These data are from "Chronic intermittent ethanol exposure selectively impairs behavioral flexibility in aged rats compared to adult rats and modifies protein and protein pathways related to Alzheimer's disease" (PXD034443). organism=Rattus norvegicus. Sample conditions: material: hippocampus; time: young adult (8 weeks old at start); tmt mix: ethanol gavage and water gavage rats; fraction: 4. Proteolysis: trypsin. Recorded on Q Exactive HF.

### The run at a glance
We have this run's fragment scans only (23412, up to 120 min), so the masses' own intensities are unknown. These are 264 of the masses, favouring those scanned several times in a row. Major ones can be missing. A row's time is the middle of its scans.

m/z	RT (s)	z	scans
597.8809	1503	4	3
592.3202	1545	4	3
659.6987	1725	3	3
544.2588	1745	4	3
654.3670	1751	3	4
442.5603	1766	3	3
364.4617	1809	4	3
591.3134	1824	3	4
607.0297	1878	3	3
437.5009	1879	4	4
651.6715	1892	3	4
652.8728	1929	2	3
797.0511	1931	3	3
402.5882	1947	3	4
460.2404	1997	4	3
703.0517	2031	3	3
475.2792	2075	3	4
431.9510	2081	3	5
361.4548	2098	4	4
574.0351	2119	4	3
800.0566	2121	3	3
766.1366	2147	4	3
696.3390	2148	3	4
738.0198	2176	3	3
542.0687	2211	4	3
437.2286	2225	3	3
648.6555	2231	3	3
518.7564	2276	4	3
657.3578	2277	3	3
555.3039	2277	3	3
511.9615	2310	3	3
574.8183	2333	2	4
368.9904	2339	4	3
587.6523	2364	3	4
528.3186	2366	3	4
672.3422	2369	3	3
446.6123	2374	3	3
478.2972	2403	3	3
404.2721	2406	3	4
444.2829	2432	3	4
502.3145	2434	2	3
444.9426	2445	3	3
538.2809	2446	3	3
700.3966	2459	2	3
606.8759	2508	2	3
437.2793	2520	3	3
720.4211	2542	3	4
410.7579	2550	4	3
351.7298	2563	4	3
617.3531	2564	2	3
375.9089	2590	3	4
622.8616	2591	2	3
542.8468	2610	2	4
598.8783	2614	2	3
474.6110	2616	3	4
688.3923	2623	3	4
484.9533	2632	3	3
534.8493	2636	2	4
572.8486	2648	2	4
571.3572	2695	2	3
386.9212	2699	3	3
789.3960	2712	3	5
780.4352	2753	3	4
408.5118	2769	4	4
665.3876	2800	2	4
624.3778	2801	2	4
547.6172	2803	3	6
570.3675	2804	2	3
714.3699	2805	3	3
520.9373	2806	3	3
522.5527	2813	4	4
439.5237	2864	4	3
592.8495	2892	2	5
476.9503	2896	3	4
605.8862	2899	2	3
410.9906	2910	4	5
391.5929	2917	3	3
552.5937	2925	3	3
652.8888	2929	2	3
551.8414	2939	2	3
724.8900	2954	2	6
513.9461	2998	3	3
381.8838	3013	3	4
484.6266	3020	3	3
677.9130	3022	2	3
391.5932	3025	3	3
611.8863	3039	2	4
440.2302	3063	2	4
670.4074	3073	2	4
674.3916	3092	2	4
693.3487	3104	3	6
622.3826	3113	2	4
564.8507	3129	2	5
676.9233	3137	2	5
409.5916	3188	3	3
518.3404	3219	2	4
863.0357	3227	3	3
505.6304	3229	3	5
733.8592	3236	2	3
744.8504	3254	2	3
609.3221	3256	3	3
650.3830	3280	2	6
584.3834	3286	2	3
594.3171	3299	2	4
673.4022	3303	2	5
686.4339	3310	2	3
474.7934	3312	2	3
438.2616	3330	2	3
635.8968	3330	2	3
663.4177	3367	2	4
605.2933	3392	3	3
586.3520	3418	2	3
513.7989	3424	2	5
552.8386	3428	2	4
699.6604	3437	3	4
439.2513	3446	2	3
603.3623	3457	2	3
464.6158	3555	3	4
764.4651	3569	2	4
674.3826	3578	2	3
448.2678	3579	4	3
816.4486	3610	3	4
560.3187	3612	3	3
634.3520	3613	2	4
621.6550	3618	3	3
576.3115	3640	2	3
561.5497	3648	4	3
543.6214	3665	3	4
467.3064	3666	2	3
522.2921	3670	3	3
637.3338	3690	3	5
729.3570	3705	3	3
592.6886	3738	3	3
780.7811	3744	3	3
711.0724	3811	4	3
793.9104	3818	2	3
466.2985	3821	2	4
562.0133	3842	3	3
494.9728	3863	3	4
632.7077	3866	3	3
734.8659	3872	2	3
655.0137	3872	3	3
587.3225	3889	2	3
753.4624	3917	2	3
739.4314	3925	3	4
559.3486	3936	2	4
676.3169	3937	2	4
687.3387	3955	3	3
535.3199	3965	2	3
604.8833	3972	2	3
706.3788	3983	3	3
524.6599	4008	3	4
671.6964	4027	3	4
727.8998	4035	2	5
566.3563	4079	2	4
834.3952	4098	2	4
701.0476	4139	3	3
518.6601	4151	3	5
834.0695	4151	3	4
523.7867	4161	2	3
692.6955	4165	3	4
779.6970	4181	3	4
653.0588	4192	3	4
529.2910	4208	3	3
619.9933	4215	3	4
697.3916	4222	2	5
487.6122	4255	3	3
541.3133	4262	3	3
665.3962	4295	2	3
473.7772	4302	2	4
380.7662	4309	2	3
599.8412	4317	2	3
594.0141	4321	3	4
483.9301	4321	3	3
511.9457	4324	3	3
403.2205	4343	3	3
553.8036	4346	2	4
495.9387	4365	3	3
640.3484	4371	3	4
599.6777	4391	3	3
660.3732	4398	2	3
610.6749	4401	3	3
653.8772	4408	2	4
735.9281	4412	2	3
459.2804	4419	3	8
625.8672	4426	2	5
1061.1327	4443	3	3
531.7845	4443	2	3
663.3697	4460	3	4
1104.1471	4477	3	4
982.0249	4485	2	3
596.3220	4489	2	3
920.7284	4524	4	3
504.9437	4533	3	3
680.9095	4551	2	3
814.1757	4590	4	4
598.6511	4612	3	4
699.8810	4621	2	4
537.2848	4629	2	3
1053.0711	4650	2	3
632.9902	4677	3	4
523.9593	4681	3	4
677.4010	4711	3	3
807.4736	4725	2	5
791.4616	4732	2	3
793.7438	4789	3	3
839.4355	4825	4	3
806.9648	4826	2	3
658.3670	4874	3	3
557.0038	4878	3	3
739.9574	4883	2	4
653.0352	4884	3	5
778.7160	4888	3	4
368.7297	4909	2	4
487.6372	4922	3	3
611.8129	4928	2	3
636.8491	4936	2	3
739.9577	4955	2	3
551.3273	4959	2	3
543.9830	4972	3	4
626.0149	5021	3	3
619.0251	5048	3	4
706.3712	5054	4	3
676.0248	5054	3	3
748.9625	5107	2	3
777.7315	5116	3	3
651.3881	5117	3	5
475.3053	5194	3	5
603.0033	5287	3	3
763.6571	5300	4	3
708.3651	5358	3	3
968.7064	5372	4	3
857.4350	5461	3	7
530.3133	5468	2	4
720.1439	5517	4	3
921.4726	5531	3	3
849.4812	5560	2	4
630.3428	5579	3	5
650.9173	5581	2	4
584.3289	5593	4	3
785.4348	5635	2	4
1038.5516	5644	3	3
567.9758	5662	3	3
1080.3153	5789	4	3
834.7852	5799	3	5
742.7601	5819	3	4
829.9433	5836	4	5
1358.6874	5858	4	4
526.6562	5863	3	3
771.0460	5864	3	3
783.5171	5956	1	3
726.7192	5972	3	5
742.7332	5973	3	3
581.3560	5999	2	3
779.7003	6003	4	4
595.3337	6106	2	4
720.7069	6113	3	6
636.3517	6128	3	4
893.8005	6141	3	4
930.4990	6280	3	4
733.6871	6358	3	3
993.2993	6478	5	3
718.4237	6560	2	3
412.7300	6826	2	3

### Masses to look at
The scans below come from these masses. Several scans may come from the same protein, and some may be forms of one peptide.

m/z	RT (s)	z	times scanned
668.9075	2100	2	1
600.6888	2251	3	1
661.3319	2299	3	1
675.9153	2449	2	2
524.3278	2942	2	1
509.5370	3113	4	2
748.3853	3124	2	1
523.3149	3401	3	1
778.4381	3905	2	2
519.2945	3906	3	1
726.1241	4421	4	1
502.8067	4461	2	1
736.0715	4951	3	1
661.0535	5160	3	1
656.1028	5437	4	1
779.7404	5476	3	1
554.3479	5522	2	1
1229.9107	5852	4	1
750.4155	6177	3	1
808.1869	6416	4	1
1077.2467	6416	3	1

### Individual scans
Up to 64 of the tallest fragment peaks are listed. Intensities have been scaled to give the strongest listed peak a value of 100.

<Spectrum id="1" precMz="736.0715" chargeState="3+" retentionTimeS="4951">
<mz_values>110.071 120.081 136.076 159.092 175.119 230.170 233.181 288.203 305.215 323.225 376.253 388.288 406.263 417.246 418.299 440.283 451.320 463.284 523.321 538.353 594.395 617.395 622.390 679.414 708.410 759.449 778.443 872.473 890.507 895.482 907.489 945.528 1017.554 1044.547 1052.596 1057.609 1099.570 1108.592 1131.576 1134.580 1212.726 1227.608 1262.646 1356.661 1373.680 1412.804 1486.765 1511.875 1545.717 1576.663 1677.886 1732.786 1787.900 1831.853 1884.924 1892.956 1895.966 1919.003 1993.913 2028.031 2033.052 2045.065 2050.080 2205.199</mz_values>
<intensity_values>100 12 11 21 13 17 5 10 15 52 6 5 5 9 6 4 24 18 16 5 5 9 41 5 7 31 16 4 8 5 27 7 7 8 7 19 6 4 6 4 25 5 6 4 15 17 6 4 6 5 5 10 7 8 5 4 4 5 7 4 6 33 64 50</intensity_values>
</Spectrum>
Assigned peaks:
F immonium 120.081
Y immonium 136.076
y1 175.119
y2 288.203
tag ion 305.215
y3 417.246
b1 418.299
a3 594.395
b3 622.390
b10^2 895.482
b7 1412.804
b8 1511.875
b11 1919.003
Sequences that fit:
1) [TMTpro]-LGFDK[TMTpro]ENVYDELR - high

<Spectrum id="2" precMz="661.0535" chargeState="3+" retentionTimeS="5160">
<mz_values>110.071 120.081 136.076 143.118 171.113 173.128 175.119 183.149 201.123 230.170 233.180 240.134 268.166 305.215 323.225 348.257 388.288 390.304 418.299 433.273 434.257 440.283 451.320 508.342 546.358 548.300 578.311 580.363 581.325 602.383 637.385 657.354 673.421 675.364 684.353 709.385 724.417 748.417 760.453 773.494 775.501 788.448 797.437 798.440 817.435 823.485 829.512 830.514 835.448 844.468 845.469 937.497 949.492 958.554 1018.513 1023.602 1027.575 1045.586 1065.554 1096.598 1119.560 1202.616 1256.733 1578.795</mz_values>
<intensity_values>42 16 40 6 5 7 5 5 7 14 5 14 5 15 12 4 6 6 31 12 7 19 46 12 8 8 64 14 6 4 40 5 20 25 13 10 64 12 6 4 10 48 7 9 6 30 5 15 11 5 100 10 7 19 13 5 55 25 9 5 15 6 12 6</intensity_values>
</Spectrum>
Assigned peaks:
internal-LG-CO 143.118
internal-LG 171.113
internal-IS-CO 173.128
internal-IS 201.123
internal-PLG 268.166
tag ion 305.215
y1 451.320
b3 578.311
y2 580.363
y3 637.385
b4-H2O 657.354
b4 675.364
y4 724.417
a5 760.453
b5 788.448
y5 823.485
b6 845.469
b7 958.554
y7 1023.602
b8-H2O 1027.575
b8 1045.586
Sequences that fit:
1) [TMTpro]-GSEPLGISIVSGEK[TMTpro] - high

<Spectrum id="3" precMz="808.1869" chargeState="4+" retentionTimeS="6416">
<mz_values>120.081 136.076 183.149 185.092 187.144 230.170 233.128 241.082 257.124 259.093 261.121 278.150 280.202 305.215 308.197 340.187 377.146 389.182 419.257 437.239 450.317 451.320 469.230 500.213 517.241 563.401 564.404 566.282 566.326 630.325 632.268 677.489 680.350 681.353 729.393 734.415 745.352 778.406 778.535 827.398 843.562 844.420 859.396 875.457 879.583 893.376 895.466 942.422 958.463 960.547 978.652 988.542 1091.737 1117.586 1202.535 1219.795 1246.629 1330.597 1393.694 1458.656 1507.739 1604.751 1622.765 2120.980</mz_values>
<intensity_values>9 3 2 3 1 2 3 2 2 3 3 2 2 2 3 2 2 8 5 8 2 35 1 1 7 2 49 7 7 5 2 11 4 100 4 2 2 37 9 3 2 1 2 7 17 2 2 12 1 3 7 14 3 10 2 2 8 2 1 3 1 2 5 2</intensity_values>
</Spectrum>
Assigned peaks:
F immonium 120.081
Y immonium 136.076
internal-PY-CO 233.128
internal-EE-H2O 241.082
internal-QQ 257.124
internal-EE 259.093
internal-PY 261.121
tag ion 305.215
internal-PPI 308.197
internal-PIE 340.187
internal-FND 377.146
internal-PYQ 389.182
b1 419.257
internal-PPIE 437.239
y1 451.320
internal-PIEE 469.230
internal-PYQQ 517.241
y2 564.404
internal-PPIEE 566.282
b2 566.326
internal-PYQQL 630.325
y3 677.489
b3 681.353
internal-PYQQLV 729.393
b4 778.406
y4 778.535
b5 875.457
y5 879.583
a6 960.547
y6 978.652
b6 988.542
y7 1091.737
b7 1117.586
y8 1219.795
b8 1246.629
b9 1393.694
b10 1507.739
b11-H2O 1604.751
b11 1622.765
b15-H2O 2120.980
Sequences that fit:
1) [TMTpro]-NFDPPIEEFNDPYQQLVTTLIK[TMTpro] - high

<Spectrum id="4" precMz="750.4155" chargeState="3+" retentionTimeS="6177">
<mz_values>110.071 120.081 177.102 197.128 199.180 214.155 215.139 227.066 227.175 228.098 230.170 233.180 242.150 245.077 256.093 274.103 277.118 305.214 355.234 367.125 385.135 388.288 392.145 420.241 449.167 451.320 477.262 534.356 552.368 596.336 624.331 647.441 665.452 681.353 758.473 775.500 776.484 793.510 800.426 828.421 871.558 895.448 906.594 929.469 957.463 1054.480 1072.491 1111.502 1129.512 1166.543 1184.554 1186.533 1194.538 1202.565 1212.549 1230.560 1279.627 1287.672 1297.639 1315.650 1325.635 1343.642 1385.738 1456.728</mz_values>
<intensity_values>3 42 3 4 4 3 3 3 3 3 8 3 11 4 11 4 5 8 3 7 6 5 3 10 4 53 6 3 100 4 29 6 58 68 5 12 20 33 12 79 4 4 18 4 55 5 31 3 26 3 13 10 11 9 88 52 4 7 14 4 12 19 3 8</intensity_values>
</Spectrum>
Assigned peaks:
F immonium 120.081
internal-TL-H2O 197.128
internal-LL-CO 199.180
internal-LQ-CO 214.155
internal-TL 215.139
internal-ED-H2O 227.066
internal-LL 227.175
internal-LQ 242.150
internal-ED 245.077
internal-DGT-H2O 256.093
internal-DGT 274.103
internal-FE 277.118
tag ion 305.214
internal-LLQ 355.234
internal-FED 392.145
b1 420.241
internal-GFED 449.167
y1 451.320
b2 477.262
y2-H2O 534.356
y2 552.368
a3 596.336
b3 624.331
y3-H2O 647.441
y3 665.452
b4 681.353
y4-H2O 775.500
y4-NH3 776.484
y4 793.510
a5 800.426
b5 828.421
y5 906.594
a6 929.469
b6 957.463
b7-H2O 1054.480
b7 1072.491
b8-H2O 1111.502
b8 1129.512
a9 1202.565
b9-H2O 1212.549
b9 1230.560
a10 1315.650
b10-H2O 1325.635
b10 1343.642
b11 1456.728
Sequences that fit:
1) [TMTpro]-DGFGFEDGTLLQLTK[TMTpro] - high

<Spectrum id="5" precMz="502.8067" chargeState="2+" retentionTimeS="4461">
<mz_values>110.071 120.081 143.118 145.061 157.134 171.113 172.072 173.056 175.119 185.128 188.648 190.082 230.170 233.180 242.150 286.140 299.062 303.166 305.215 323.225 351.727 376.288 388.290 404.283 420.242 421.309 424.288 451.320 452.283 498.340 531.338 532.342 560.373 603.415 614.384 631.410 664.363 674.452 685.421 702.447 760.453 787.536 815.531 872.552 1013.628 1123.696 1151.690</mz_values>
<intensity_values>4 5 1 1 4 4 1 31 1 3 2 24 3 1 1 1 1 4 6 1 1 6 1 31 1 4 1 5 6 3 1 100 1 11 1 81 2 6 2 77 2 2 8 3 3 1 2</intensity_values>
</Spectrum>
Assigned peaks:
internal-VA-CO 143.118
internal-AL-CO 157.134
internal-VA 171.113
y2-H2O 172.072
y2-NH3 173.056
internal-AL 185.128
y2 190.082
internal-ALG 242.150
y3-NH3 286.140
y3 303.166
tag ion 305.215
a1 376.288
b1 404.283
b2 532.342
a3 603.415
b3-NH3 614.384
b3 631.410
a4 674.452
b4-NH3 685.421
b4 702.447
a5 787.536
b5 815.531
b6 872.552
Sequences that fit:
1) [TMTpro]-VQVALGN - high

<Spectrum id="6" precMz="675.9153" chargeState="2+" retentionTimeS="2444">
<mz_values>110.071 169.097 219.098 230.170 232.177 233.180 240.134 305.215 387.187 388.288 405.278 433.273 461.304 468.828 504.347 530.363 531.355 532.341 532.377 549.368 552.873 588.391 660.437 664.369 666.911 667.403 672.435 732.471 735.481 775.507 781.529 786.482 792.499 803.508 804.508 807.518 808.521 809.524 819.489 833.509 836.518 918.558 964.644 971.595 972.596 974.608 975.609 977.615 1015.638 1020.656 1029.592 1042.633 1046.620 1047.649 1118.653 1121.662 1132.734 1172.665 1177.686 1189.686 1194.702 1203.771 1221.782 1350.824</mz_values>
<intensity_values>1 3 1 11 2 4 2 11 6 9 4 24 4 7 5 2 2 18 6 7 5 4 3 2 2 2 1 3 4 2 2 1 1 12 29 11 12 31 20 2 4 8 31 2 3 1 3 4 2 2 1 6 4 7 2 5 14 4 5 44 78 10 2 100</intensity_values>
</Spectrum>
Assigned peaks:
y2 219.098
internal-PAA 240.134
tag ion 305.215
y4 387.187
a1 405.278
b1 433.273
a2 504.347
b4^2 531.355
b2 532.341
precursor-H2O^2 666.911
precursor-NH3^2 667.403
internal-K[TMTpro]PAA 672.435
y5 819.489
y6 918.558
b3 964.644
b5 1132.734
b6 1203.771
precursor 1350.824
Sequences that fit:
1) [TMTpro]-QVK[TMTpro]PAAE - high

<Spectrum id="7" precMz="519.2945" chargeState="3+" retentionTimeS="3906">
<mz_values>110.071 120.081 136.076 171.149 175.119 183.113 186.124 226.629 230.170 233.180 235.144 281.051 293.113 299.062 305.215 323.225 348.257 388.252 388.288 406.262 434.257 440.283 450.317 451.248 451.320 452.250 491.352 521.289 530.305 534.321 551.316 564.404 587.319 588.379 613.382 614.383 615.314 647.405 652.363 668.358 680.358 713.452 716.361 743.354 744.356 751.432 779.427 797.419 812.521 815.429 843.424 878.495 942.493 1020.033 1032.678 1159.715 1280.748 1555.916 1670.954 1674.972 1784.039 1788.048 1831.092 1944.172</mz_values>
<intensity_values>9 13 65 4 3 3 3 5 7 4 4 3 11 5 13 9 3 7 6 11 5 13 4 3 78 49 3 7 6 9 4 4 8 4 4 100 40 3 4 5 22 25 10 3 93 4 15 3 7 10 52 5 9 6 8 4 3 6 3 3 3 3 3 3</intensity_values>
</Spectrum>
Assigned peaks:
Y immonium 136.076
internal-YE 293.113
tag ion 305.215
y1 451.320
b1 452.250
b2-CH4SO 551.316
a2 587.319
y2 614.383
b2 615.314
b3-CH4SO 680.358
y3 713.452
a3 716.361
b3 744.356
b4-CH4SO 779.427
y4 812.521
a4 815.429
b4 843.424
b5-CH4SO 878.495
b5 942.493
Sequences that fit:
1) [TMTpro]-M[Oxidation]YEVVYK[TMTpro] - high

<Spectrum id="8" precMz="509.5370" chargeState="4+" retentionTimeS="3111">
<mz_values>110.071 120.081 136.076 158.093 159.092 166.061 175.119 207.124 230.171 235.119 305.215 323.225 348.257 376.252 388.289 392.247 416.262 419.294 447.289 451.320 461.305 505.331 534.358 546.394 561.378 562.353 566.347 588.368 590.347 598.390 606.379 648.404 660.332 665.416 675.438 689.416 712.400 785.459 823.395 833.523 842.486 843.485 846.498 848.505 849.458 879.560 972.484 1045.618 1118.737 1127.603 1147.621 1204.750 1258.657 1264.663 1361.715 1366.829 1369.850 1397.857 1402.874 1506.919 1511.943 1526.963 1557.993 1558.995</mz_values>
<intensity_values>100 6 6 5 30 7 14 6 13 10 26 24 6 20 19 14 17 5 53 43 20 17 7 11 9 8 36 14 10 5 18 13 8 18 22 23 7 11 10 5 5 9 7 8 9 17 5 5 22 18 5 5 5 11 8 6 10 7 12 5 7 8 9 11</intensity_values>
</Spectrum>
Assigned peaks:
H immonium 110.071
tag ion 305.215
a1 348.257
b1 376.252
a2 419.294
b2 447.289
y1 451.320
y2-CH4SO 534.358
y3-CH4SO 648.404
b4 689.416
y3 712.400
y4-CH4SO 785.459
y4 849.458
y7 1147.621
y8-NH3 1258.657
Sequences that fit:
1) [TMTpro]-AALEAQNALHNM[Oxidation]K[TMTpro] - high

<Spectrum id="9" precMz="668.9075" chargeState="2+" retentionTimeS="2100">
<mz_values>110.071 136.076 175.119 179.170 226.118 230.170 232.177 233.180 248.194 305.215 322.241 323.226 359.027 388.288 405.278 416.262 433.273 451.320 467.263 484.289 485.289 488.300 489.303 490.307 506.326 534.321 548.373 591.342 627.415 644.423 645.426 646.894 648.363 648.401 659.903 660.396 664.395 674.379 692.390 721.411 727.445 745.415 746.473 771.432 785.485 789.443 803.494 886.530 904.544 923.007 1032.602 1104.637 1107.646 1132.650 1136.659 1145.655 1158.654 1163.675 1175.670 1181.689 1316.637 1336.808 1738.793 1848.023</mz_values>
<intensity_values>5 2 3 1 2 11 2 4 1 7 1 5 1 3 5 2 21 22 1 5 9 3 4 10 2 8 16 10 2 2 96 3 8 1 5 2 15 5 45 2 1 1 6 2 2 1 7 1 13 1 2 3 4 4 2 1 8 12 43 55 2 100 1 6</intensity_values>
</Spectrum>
Assigned peaks:
tag ion 305.215
a1 405.278
b1 433.273
y1 451.320
a2 506.326
b2 534.321
y2 548.373
b3 591.342
y3-H2O 627.415
y3 645.426
precursor-H2O^2 659.903
precursor-NH3^2 660.396
a4 664.395
b4-H2O 674.379
b4 692.390
y4 746.473
b5-H2O 771.432
y5-H2O 785.485
b5 789.443
y5 803.494
y6-H2O 886.530
y6 904.544
precursor 1336.808
Sequences that fit:
1) [TMTpro]-QTGTPPK[TMTpro] - high

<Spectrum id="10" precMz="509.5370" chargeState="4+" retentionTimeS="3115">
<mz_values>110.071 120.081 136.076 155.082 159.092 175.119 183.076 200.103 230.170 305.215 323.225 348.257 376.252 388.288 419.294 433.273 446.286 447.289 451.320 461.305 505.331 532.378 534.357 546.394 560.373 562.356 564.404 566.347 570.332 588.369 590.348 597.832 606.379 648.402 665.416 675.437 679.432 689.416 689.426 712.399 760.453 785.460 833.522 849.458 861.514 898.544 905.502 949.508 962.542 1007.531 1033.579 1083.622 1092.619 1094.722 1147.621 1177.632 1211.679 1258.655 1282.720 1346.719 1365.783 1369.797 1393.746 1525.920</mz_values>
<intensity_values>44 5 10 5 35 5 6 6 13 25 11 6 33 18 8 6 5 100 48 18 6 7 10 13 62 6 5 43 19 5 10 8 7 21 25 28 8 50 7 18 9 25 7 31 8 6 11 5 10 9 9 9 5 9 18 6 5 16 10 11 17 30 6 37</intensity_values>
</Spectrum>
The same precursor as scan 8 and at about the same time. Recurring here: that scan's b1, b2, b4, y1, y3, y4 and y7.
Assigned peaks:
H immonium 110.071
internal-AQ 200.103
tag ion 305.215
a1 348.257
b1 376.252
a2 419.294
b2 447.289
y1 451.320
a3 532.378
y2-CH4SO 534.357
b3 560.373
y3-CH4SO 648.402
b4 689.416
y3 712.399
b5 760.453
y4-CH4SO 785.460
y4 849.458
y5-CH4SO 898.544
y5 962.542
y6 1033.579
y7-CH4SO 1083.622
y7 1147.621
y8-CH4SO 1211.679
y8-NH3 1258.655
y9-CH4SO 1282.720
y9 1346.719
Sequences that fit:
1) [TMTpro]-AALEAQNALHNM[Oxidation]K[TMTpro] - high

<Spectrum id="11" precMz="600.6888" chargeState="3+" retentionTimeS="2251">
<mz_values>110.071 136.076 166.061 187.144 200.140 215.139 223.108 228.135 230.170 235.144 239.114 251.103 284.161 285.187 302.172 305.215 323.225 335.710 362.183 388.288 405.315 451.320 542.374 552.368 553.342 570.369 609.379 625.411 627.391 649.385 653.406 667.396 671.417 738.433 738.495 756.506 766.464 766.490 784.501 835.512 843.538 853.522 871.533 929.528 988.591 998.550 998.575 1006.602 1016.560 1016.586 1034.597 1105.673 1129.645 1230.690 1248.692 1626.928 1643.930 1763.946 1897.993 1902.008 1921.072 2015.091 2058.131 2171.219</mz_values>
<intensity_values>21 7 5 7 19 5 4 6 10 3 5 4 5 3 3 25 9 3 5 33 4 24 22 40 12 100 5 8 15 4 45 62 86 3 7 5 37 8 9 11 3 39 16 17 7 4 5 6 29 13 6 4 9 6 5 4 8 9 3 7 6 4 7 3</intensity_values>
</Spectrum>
Assigned peaks:
H immonium 110.071
Y immonium 136.076
internal-TL-CO 187.144
internal-TL 215.139
internal-SY-CO 223.108
internal-HT 239.114
internal-SY 251.103
internal-TLS-H2O 284.161
internal-TLS 302.172
tag ion 305.215
a1 405.315
y1 451.320
a2 542.374
y2 552.368
b2-NH3 553.342
b2 570.369
y3-H2O 649.385
b3-H2O 653.406
y3 667.396
b3 671.417
a4 756.506
y4 766.464
b4-H2O 766.490
b4 784.501
a5 843.538
b5-H2O 853.522
b5 871.533
y5 929.528
y6-H2O 998.550
a6 1006.602
y6 1016.560
b6-H2O 1016.586
b6 1034.597
y7 1129.645
y8 1230.690
b8 1248.692
Sequences that fit:
1) K[TMTpro]HTLSYVDTK[TMTpro] - high

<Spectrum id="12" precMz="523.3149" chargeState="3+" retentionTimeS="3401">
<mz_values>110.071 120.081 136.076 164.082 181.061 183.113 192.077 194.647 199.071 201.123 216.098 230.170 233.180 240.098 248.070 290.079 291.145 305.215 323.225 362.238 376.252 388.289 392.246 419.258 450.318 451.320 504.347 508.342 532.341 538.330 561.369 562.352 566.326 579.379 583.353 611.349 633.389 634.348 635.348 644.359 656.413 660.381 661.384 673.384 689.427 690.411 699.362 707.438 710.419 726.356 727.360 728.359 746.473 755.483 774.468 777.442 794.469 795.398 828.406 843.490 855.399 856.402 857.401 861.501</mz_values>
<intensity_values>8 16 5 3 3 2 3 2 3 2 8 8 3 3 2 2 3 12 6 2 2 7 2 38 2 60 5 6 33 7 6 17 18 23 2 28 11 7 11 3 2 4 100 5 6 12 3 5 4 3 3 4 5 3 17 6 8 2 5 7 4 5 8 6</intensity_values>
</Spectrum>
Assigned peaks:
internal-IS-H2O 183.113
internal-IS 201.123
internal-SQ 216.098
tag ion 305.215
b1 419.258
y1 451.320
a2 504.347
b2 532.341
y2-H2O 561.369
y2-NH3 562.352
y2 579.379
a3 633.389
b3-NH3 644.359
b3 661.384
y3-H2O 689.427
y3-NH3 690.411
y3 707.438
a4 746.473
b4 774.468
y4-NH3 777.442
y4 794.469
b5-H2O 843.490
b5 861.501
Sequences that fit:
1) [TMTpro]-NLEISQQK[TMTpro] - high

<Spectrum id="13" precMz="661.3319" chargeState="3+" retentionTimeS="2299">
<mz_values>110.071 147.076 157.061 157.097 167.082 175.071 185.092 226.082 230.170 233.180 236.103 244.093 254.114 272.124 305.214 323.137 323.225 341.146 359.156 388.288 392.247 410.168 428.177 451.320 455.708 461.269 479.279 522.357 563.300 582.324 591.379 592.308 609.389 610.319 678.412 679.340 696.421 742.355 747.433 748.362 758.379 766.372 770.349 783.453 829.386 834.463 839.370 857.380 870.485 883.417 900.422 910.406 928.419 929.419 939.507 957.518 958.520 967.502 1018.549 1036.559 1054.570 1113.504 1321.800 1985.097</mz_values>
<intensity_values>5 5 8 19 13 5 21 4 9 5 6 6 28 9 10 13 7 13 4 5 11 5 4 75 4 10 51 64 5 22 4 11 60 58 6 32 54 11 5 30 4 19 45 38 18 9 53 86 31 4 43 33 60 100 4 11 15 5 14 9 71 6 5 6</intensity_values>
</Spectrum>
Assigned peaks:
internal-SS-CO 147.076
internal-SS-H2O 157.061
internal-PS-CO 157.097
internal-PS-H2O 167.082
internal-SS 175.071
internal-PS 185.092
internal-PSS-H2O 254.114
internal-PSS 272.124
tag ion 305.214
internal-PSSS 359.156
b1 392.247
y1 451.320
b2-H2O 461.269
b2 479.279
y2 522.357
a3 582.324
y3-H2O 591.379
b3-H2O 592.308
y3 609.389
b3 610.319
y4-H2O 678.412
y4 696.421
a4 742.355
b4 770.349
y5 783.453
a5 829.386
b5-H2O 839.370
b5 857.380
y6 870.485
a6 900.422
b6-H2O 910.406
b6 928.419
y7-H2O 939.507
y7 957.518
y8-H2O 1036.559
y8 1054.570
Sequences that fit:
1) [TMTpro]-SSMC[Carbamidomethyl]SAPSSSSSAK[TMTpro] - high

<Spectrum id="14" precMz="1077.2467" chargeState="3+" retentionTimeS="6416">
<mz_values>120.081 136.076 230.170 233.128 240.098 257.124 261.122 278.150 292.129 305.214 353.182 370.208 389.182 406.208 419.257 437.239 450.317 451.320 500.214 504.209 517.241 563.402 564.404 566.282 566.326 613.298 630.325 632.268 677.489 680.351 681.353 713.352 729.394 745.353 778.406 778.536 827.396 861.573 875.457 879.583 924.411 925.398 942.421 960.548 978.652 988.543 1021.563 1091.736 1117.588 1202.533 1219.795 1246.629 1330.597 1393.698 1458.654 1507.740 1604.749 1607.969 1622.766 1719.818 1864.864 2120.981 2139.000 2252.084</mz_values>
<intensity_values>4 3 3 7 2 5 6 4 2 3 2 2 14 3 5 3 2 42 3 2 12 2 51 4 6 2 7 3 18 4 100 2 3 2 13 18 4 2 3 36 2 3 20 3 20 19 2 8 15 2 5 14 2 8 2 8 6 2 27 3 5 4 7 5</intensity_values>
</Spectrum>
The same neutral mass as scan 3, in a different charge state and at about the same time. The peaks in common include that scan's y1, y2, y3, y4, y5, y6, y7 and y8.
Assigned peaks:
F immonium 120.081
Y immonium 136.076
internal-PY-CO 233.128
internal-QQ 257.124
internal-PY 261.122
internal-YQ 292.129
tag ion 305.214
internal-QQL 370.208
internal-PYQ 389.182
b1 419.257
internal-PPIE 437.239
y1 451.320
internal-DPYQ 504.209
internal-PYQQ 517.241
y2 564.404
internal-PPIEE 566.282
b2 566.326
internal-PYQQL 630.325
y3 677.489
b3 681.353
internal-PPIEEF 713.352
internal-PYQQLV 729.394
b4 778.406
y4 778.536
y5-H2O 861.573
b5 875.457
y5 879.583
a6 960.548
y6 978.652
b6 988.543
y7 1091.736
b7 1117.588
y8 1219.795
b8 1246.629
b9 1393.698
b10 1507.740
b11-H2O 1604.749
y11 1607.969
b11 1622.766
b12 1719.818
b13-H2O 1864.864
b15-H2O 2120.981
b15 2139.000
b16 2252.084
Sequences that fit:
1) [TMTpro]-NFDPPIEEFNDPYQQLVTTLIK[TMTpro] - high

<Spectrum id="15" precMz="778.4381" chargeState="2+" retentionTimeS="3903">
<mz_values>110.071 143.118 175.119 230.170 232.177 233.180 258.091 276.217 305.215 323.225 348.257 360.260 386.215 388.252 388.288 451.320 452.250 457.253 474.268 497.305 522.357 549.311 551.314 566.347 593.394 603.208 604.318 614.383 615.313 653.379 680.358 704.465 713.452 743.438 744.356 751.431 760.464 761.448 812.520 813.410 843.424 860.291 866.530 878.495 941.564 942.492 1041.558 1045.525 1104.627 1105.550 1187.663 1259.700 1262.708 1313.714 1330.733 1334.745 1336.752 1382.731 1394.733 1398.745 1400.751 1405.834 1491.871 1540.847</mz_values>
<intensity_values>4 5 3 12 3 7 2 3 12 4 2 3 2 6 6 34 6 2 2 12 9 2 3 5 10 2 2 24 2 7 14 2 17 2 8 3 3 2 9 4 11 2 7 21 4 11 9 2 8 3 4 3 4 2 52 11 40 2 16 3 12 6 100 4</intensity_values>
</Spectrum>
The same neutral mass as scan 7, in a different charge state and at about the same time. Recurring here: scan 7's b2, b3, b4, b5, y1, y2, y3 and y4.
Assigned peaks:
tag ion 305.215
y1 451.320
b1 452.250
b2-CH4SO 551.314
y2 614.383
b2 615.313
b3-CH4SO 680.358
y3 713.452
b3 744.356
y4 812.520
b4 843.424
b5-CH4SO 878.495
y5 941.564
b5 942.492
b6-CH4SO 1041.558
y6 1104.627
b6 1105.550
Sequences that fit:
1) [TMTpro]-M[Oxidation]YEVVYK[TMTpro] - high

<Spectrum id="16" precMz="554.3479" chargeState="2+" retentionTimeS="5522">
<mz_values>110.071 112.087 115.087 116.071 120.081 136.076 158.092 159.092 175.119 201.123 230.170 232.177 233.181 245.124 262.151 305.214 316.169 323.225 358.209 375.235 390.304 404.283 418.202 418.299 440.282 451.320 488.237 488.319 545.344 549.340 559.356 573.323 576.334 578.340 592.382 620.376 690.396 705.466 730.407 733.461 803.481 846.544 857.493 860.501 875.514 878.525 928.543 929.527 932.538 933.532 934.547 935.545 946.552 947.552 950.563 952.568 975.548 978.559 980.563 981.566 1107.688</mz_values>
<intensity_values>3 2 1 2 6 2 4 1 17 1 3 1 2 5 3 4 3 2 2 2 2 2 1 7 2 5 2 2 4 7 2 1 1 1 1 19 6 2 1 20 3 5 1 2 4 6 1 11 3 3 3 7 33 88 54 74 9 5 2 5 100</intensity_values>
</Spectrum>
Assigned peaks:
R-NH3 immonium 112.087
y1-NH3 158.092
y1 175.119
y2-NH3 245.124
y2 262.151
tag ion 305.214
y3-NH3 358.209
y3 375.235
y4 488.319
precursor-H2O^2 545.344
b2 549.340
y5 559.356
a3 592.382
b3 620.376
a4 705.466
b4 733.461
b5 846.544
precursor 1107.688
Sequences that fit:
1) [TMTpro]-MLALISR - low
2) [TMTpro]-LMALISR - low
These differ by one swap of neighbours.

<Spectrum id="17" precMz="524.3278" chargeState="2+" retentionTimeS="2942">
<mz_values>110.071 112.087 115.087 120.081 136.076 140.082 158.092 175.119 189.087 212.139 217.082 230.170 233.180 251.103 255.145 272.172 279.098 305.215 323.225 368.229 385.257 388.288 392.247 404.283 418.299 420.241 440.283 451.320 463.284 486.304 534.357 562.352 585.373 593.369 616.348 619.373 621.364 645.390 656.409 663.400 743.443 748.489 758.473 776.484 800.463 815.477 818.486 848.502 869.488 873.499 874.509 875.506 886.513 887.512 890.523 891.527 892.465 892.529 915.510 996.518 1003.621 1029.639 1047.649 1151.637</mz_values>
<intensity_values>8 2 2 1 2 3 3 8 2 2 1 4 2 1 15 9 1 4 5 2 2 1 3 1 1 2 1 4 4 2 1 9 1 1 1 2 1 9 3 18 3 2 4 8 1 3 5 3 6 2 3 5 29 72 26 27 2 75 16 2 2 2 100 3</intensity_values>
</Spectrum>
Assigned peaks:
R-NH3 immonium 112.087
y1-NH3 158.092
y1 175.119
y2-NH3 255.145
y2 272.172
tag ion 305.215
y3-NH3 368.229
y3 385.257
b1 392.247
b2 463.284
y4 486.304
a3 534.357
b3 562.352
y5 585.373
b4-H2O 645.390
y6 656.409
b4 663.400
a5 748.489
b5-H2O 758.473
b5 776.484
precursor 1047.649
Sequences that fit:
1) [TMTpro]-SAVTLPR - high

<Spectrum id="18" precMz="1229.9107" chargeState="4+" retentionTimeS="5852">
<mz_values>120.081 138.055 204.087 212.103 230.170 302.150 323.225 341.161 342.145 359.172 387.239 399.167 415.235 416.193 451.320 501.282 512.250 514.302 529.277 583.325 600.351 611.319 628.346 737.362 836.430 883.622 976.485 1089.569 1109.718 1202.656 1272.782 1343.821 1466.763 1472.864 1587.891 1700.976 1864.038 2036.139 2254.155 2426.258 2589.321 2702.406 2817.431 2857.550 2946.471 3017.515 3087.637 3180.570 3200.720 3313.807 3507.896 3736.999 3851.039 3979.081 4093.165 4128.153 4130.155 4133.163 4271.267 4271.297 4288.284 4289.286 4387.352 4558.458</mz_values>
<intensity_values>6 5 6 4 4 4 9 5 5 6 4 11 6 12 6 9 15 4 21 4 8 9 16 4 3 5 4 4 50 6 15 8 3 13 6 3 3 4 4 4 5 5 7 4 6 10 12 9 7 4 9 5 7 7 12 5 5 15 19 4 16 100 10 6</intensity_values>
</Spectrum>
Assigned peaks:
F immonium 120.081
y1 451.320
y2 883.622
y4 1109.718
y5 1272.782
y6 1343.821
y7 1472.864
y8 1587.891
y9 1700.976
y10 1864.038
y13 2254.155
Sequences that fit:
1) [TMTpro]-NPFGLVPVLENTQGHLITESVITC[Carbamidomethyl]EYLDEAYPEK[TMTpro]K[TMTpro] - fairly high

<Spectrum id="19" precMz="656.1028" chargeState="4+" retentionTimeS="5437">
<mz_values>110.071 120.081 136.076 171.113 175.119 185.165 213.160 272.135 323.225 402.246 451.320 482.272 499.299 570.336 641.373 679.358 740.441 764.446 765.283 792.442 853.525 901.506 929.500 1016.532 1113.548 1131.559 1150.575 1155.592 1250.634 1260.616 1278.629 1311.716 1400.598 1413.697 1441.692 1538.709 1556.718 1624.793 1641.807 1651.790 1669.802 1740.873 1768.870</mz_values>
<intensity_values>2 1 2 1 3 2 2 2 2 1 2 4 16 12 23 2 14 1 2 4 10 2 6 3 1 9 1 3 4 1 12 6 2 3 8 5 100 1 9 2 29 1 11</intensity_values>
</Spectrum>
Assigned peaks:
H immonium 110.071
F immonium 120.081
Y immonium 136.076
internal-VA 171.113
y1 175.119
internal-IV-CO 185.165
internal-IV 213.160
y2-NH3 272.135
y3 402.246
y4-NH3 482.272
y4 499.299
y5 570.336
y6 641.373
b4 679.358
y7 740.441
a5 764.446
b5 792.442
y8 853.525
a6 901.506
b6 929.500
b7 1016.532
b8-H2O 1113.548
b8 1131.559
a9 1250.634
b9-H2O 1260.616
b9 1278.629
a10 1413.697
b10 1441.692
b11-H2O 1538.709
b11 1556.718
a12 1641.807
b12-H2O 1651.790
b12 1669.802
a13 1740.873
b13 1768.870
Sequences that fit:
1) [TMTpro]-TGSEIHSDFYDIVLVAAPLNR - high

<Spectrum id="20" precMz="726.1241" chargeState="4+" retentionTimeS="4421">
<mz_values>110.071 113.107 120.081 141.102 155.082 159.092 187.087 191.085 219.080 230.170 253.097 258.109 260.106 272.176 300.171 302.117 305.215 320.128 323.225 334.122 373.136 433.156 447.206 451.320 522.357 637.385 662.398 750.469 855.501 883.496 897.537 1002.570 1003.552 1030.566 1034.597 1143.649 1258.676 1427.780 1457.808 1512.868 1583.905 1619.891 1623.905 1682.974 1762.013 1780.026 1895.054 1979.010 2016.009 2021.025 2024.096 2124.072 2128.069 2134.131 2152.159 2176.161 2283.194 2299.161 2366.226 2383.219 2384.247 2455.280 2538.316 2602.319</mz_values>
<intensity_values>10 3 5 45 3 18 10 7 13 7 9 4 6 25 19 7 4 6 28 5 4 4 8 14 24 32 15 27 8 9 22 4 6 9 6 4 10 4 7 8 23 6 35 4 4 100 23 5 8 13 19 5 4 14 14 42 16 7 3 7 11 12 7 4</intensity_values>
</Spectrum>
Assigned peaks:
H immonium 110.071
F immonium 120.081
W immonium 159.092
internal-M[Oxidation]AT-H2O 302.117
tag ion 305.215
internal-M[Oxidation]AT 320.128
internal-QED 373.136
y1 451.320
y2 522.357
y3 637.385
y4 750.469
y5 897.537
y6 1034.597
y11-H2O 1457.808
Sequences that fit:
1) [TMTpro]-LWM[Oxidation]ATMQEDPVASSHFIDAK[TMTpro] - medium
2) [TMTpro]-LWMATM[Oxidation]QEDPVASSHFIDAK[TMTpro] - very low
Too few site-determining ions to place the modification firmly.

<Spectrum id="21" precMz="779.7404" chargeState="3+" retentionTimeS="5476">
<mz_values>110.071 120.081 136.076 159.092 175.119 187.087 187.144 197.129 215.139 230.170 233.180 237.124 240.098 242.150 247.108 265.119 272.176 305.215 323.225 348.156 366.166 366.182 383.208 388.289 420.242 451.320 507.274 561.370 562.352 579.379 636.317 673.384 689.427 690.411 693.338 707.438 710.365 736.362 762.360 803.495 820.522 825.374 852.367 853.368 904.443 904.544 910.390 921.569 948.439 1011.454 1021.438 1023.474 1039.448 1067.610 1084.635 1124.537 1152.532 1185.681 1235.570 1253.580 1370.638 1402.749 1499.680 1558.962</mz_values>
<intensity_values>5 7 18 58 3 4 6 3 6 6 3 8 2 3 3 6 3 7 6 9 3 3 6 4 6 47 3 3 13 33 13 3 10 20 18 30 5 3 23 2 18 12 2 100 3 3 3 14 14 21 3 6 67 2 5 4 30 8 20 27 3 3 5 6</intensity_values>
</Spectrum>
Assigned peaks:
Y immonium 136.076
W immonium 159.092
internal-IT-CO 187.144
internal-IT-H2O 197.129
internal-IT 215.139
internal-TY-CO 237.124
internal-LQ 242.150
internal-TY-H2O 247.108
internal-TY 265.119
tag ion 305.215
internal-TYT-H2O 348.156
internal-TYT 366.166
b1 420.242
y1 451.320
b2 507.274
y2-H2O 561.370
y2-NH3 562.352
y2 579.379
b3 636.317
y3-H2O 689.427
y3-NH3 690.411
b4 693.338
y3 707.438
y4-NH3 803.495
y4 820.522
a5 825.374
b5 853.368
y5-NH3 904.544
y5 921.569
a6 1011.454
b6-H2O 1021.438
b6 1039.448
y6-NH3 1067.610
y6 1084.635
a7 1124.537
b7 1152.532
y7 1185.681
b8-H2O 1235.570
b8 1253.580
b10-H2O 1499.680
Sequences that fit:
1) [TMTpro]-DSEGC[Carbamidomethyl]WITYTLQQK[TMTpro] - high

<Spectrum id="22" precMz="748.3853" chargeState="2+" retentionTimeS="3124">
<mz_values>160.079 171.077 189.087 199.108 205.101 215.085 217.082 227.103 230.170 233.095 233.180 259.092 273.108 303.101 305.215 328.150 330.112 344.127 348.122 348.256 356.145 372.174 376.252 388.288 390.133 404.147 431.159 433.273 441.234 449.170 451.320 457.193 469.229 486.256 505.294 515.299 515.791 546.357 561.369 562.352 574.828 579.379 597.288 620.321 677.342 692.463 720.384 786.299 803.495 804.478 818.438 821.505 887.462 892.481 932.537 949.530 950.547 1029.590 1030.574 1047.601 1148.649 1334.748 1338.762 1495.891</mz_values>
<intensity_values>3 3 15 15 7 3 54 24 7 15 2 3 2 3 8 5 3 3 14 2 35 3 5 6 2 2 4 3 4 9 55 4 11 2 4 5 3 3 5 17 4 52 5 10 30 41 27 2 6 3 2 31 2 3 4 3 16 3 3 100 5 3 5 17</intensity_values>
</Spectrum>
Assigned peaks:
a2 189.087
internal-TP 199.108
internal-MT-CO 205.101
internal-MT-H2O 215.085
b2 217.082
internal-PE 227.103
internal-MT 233.095
internal-EE 259.092
tag ion 305.215
internal-TPE 328.150
b3-H2O 330.112
b3 348.122
internal-PEE 356.145
internal-EEL 372.174
b4-H2O 431.159
b4 449.170
y1 451.320
internal-TPEE 457.193
internal-PEEL 469.229
y6-H2O^2 515.299
y6-NH3^2 515.791
y2-H2O 561.369
y2-NH3 562.352
y7^2 574.828
y2 579.379
internal-PEELQ 597.288
y3 692.463
b7-H2O 786.299
y4-H2O 803.495
y4-NH3 804.478
y4 821.505
y5-H2O 932.537
y5 950.547
y6-H2O 1029.590
y6-NH3 1030.574
y6 1047.601
y7 1148.649
Sequences that fit:
1) SEMTPEELQK[TMTpro] - high

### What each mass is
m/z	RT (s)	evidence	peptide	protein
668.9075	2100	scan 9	[TMTpro]-QTGTPPK[TMTpro]	Pcyox1
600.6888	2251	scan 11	K[TMTpro]HTLSYVDTK[TMTpro]	Sdha
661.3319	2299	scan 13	[TMTpro]-SSMC[Carbamidomethyl]SAPSSSSSAK[TMTpro]	Mtss2
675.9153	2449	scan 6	[TMTpro]-QVK[TMTpro]PAAE	Dctn3l1
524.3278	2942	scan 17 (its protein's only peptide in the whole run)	[TMTpro]-SAVTLPR	Map7d1 (rests on one peptide)
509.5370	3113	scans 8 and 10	[TMTpro]-AALEAQNALHNM[Oxidation]K[TMTpro]	Celf1
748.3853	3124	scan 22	SEMTPEELQK[TMTpro]	Snrpd2
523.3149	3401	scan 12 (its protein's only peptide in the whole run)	[TMTpro]-NLEISQQK[TMTpro]	Ythdc2 (rests on one peptide)
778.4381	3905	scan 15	[TMTpro]-M[Oxidation]YEVVYK[TMTpro]	Pcyox1
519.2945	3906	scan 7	[TMTpro]-M[Oxidation]YEVVYK[TMTpro]	Pcyox1
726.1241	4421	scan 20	[TMTpro]-LWM[Oxidation]ATMQEDPVASSHFIDAK[TMTpro] (site uncertain)	Gsto1
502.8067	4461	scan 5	[TMTpro]-VQVALGN	Dctn3l1
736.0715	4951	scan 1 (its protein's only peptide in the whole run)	[TMTpro]-LGFDK[TMTpro]ENVYDELR	Smarca5 (rests on one peptide)
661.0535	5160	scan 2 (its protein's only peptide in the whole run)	[TMTpro]-GSEPLGISIVSGEK[TMTpro]	Dlg5 (rests on one peptide)
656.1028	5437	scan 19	[TMTpro]-TGSEIHSDFYDIVLVAAPLNR	Pcyox1
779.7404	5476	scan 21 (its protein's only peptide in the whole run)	[TMTpro]-DSEGC[Carbamidomethyl]WITYTLQQK[TMTpro]	Itgb2 (rests on one peptide)
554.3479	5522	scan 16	[TMTpro]-MLALISR (uncertain)	Arl8b, if the peptide is right
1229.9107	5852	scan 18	[TMTpro]-NPFGLVPVLENTQGHLITESVITC[Carbamidomethyl]EYLDEAYPEK[TMTpro]K[TMTpro]	Gsto1
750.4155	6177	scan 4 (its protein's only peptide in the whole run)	[TMTpro]-DGFGFEDGTLLQLTK[TMTpro]	Entpd5 (rests on one peptide)
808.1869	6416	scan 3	[TMTpro]-NFDPPIEEFNDPYQQLVTTLIK[TMTpro]	Pcyox1
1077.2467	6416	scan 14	[TMTpro]-NFDPPIEEFNDPYQQLVTTLIK[TMTpro]	Pcyox1

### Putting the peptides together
- Scans 3, 7, 9, 14, 15 and 19: 4 peptides of Prenylcysteine oxidase 1 (Pcyox1, Q99ML5). These scans cover residues 284-318 and 327-348 of its 504 residues.
- Scans 5 and 6: 2 peptides of Dynactin 3-like 1 (Dctn3l1, A0ABK0LUS4). These scans cover residues 40-46 and 180-186 of its 186 residues.
- Scans 18 and 20: 2 peptides of Glutathione S-transferase omega-1 (Gsto1, Q9Z339). These scans cover residues 67-101 and 201-220 of its 241 residues.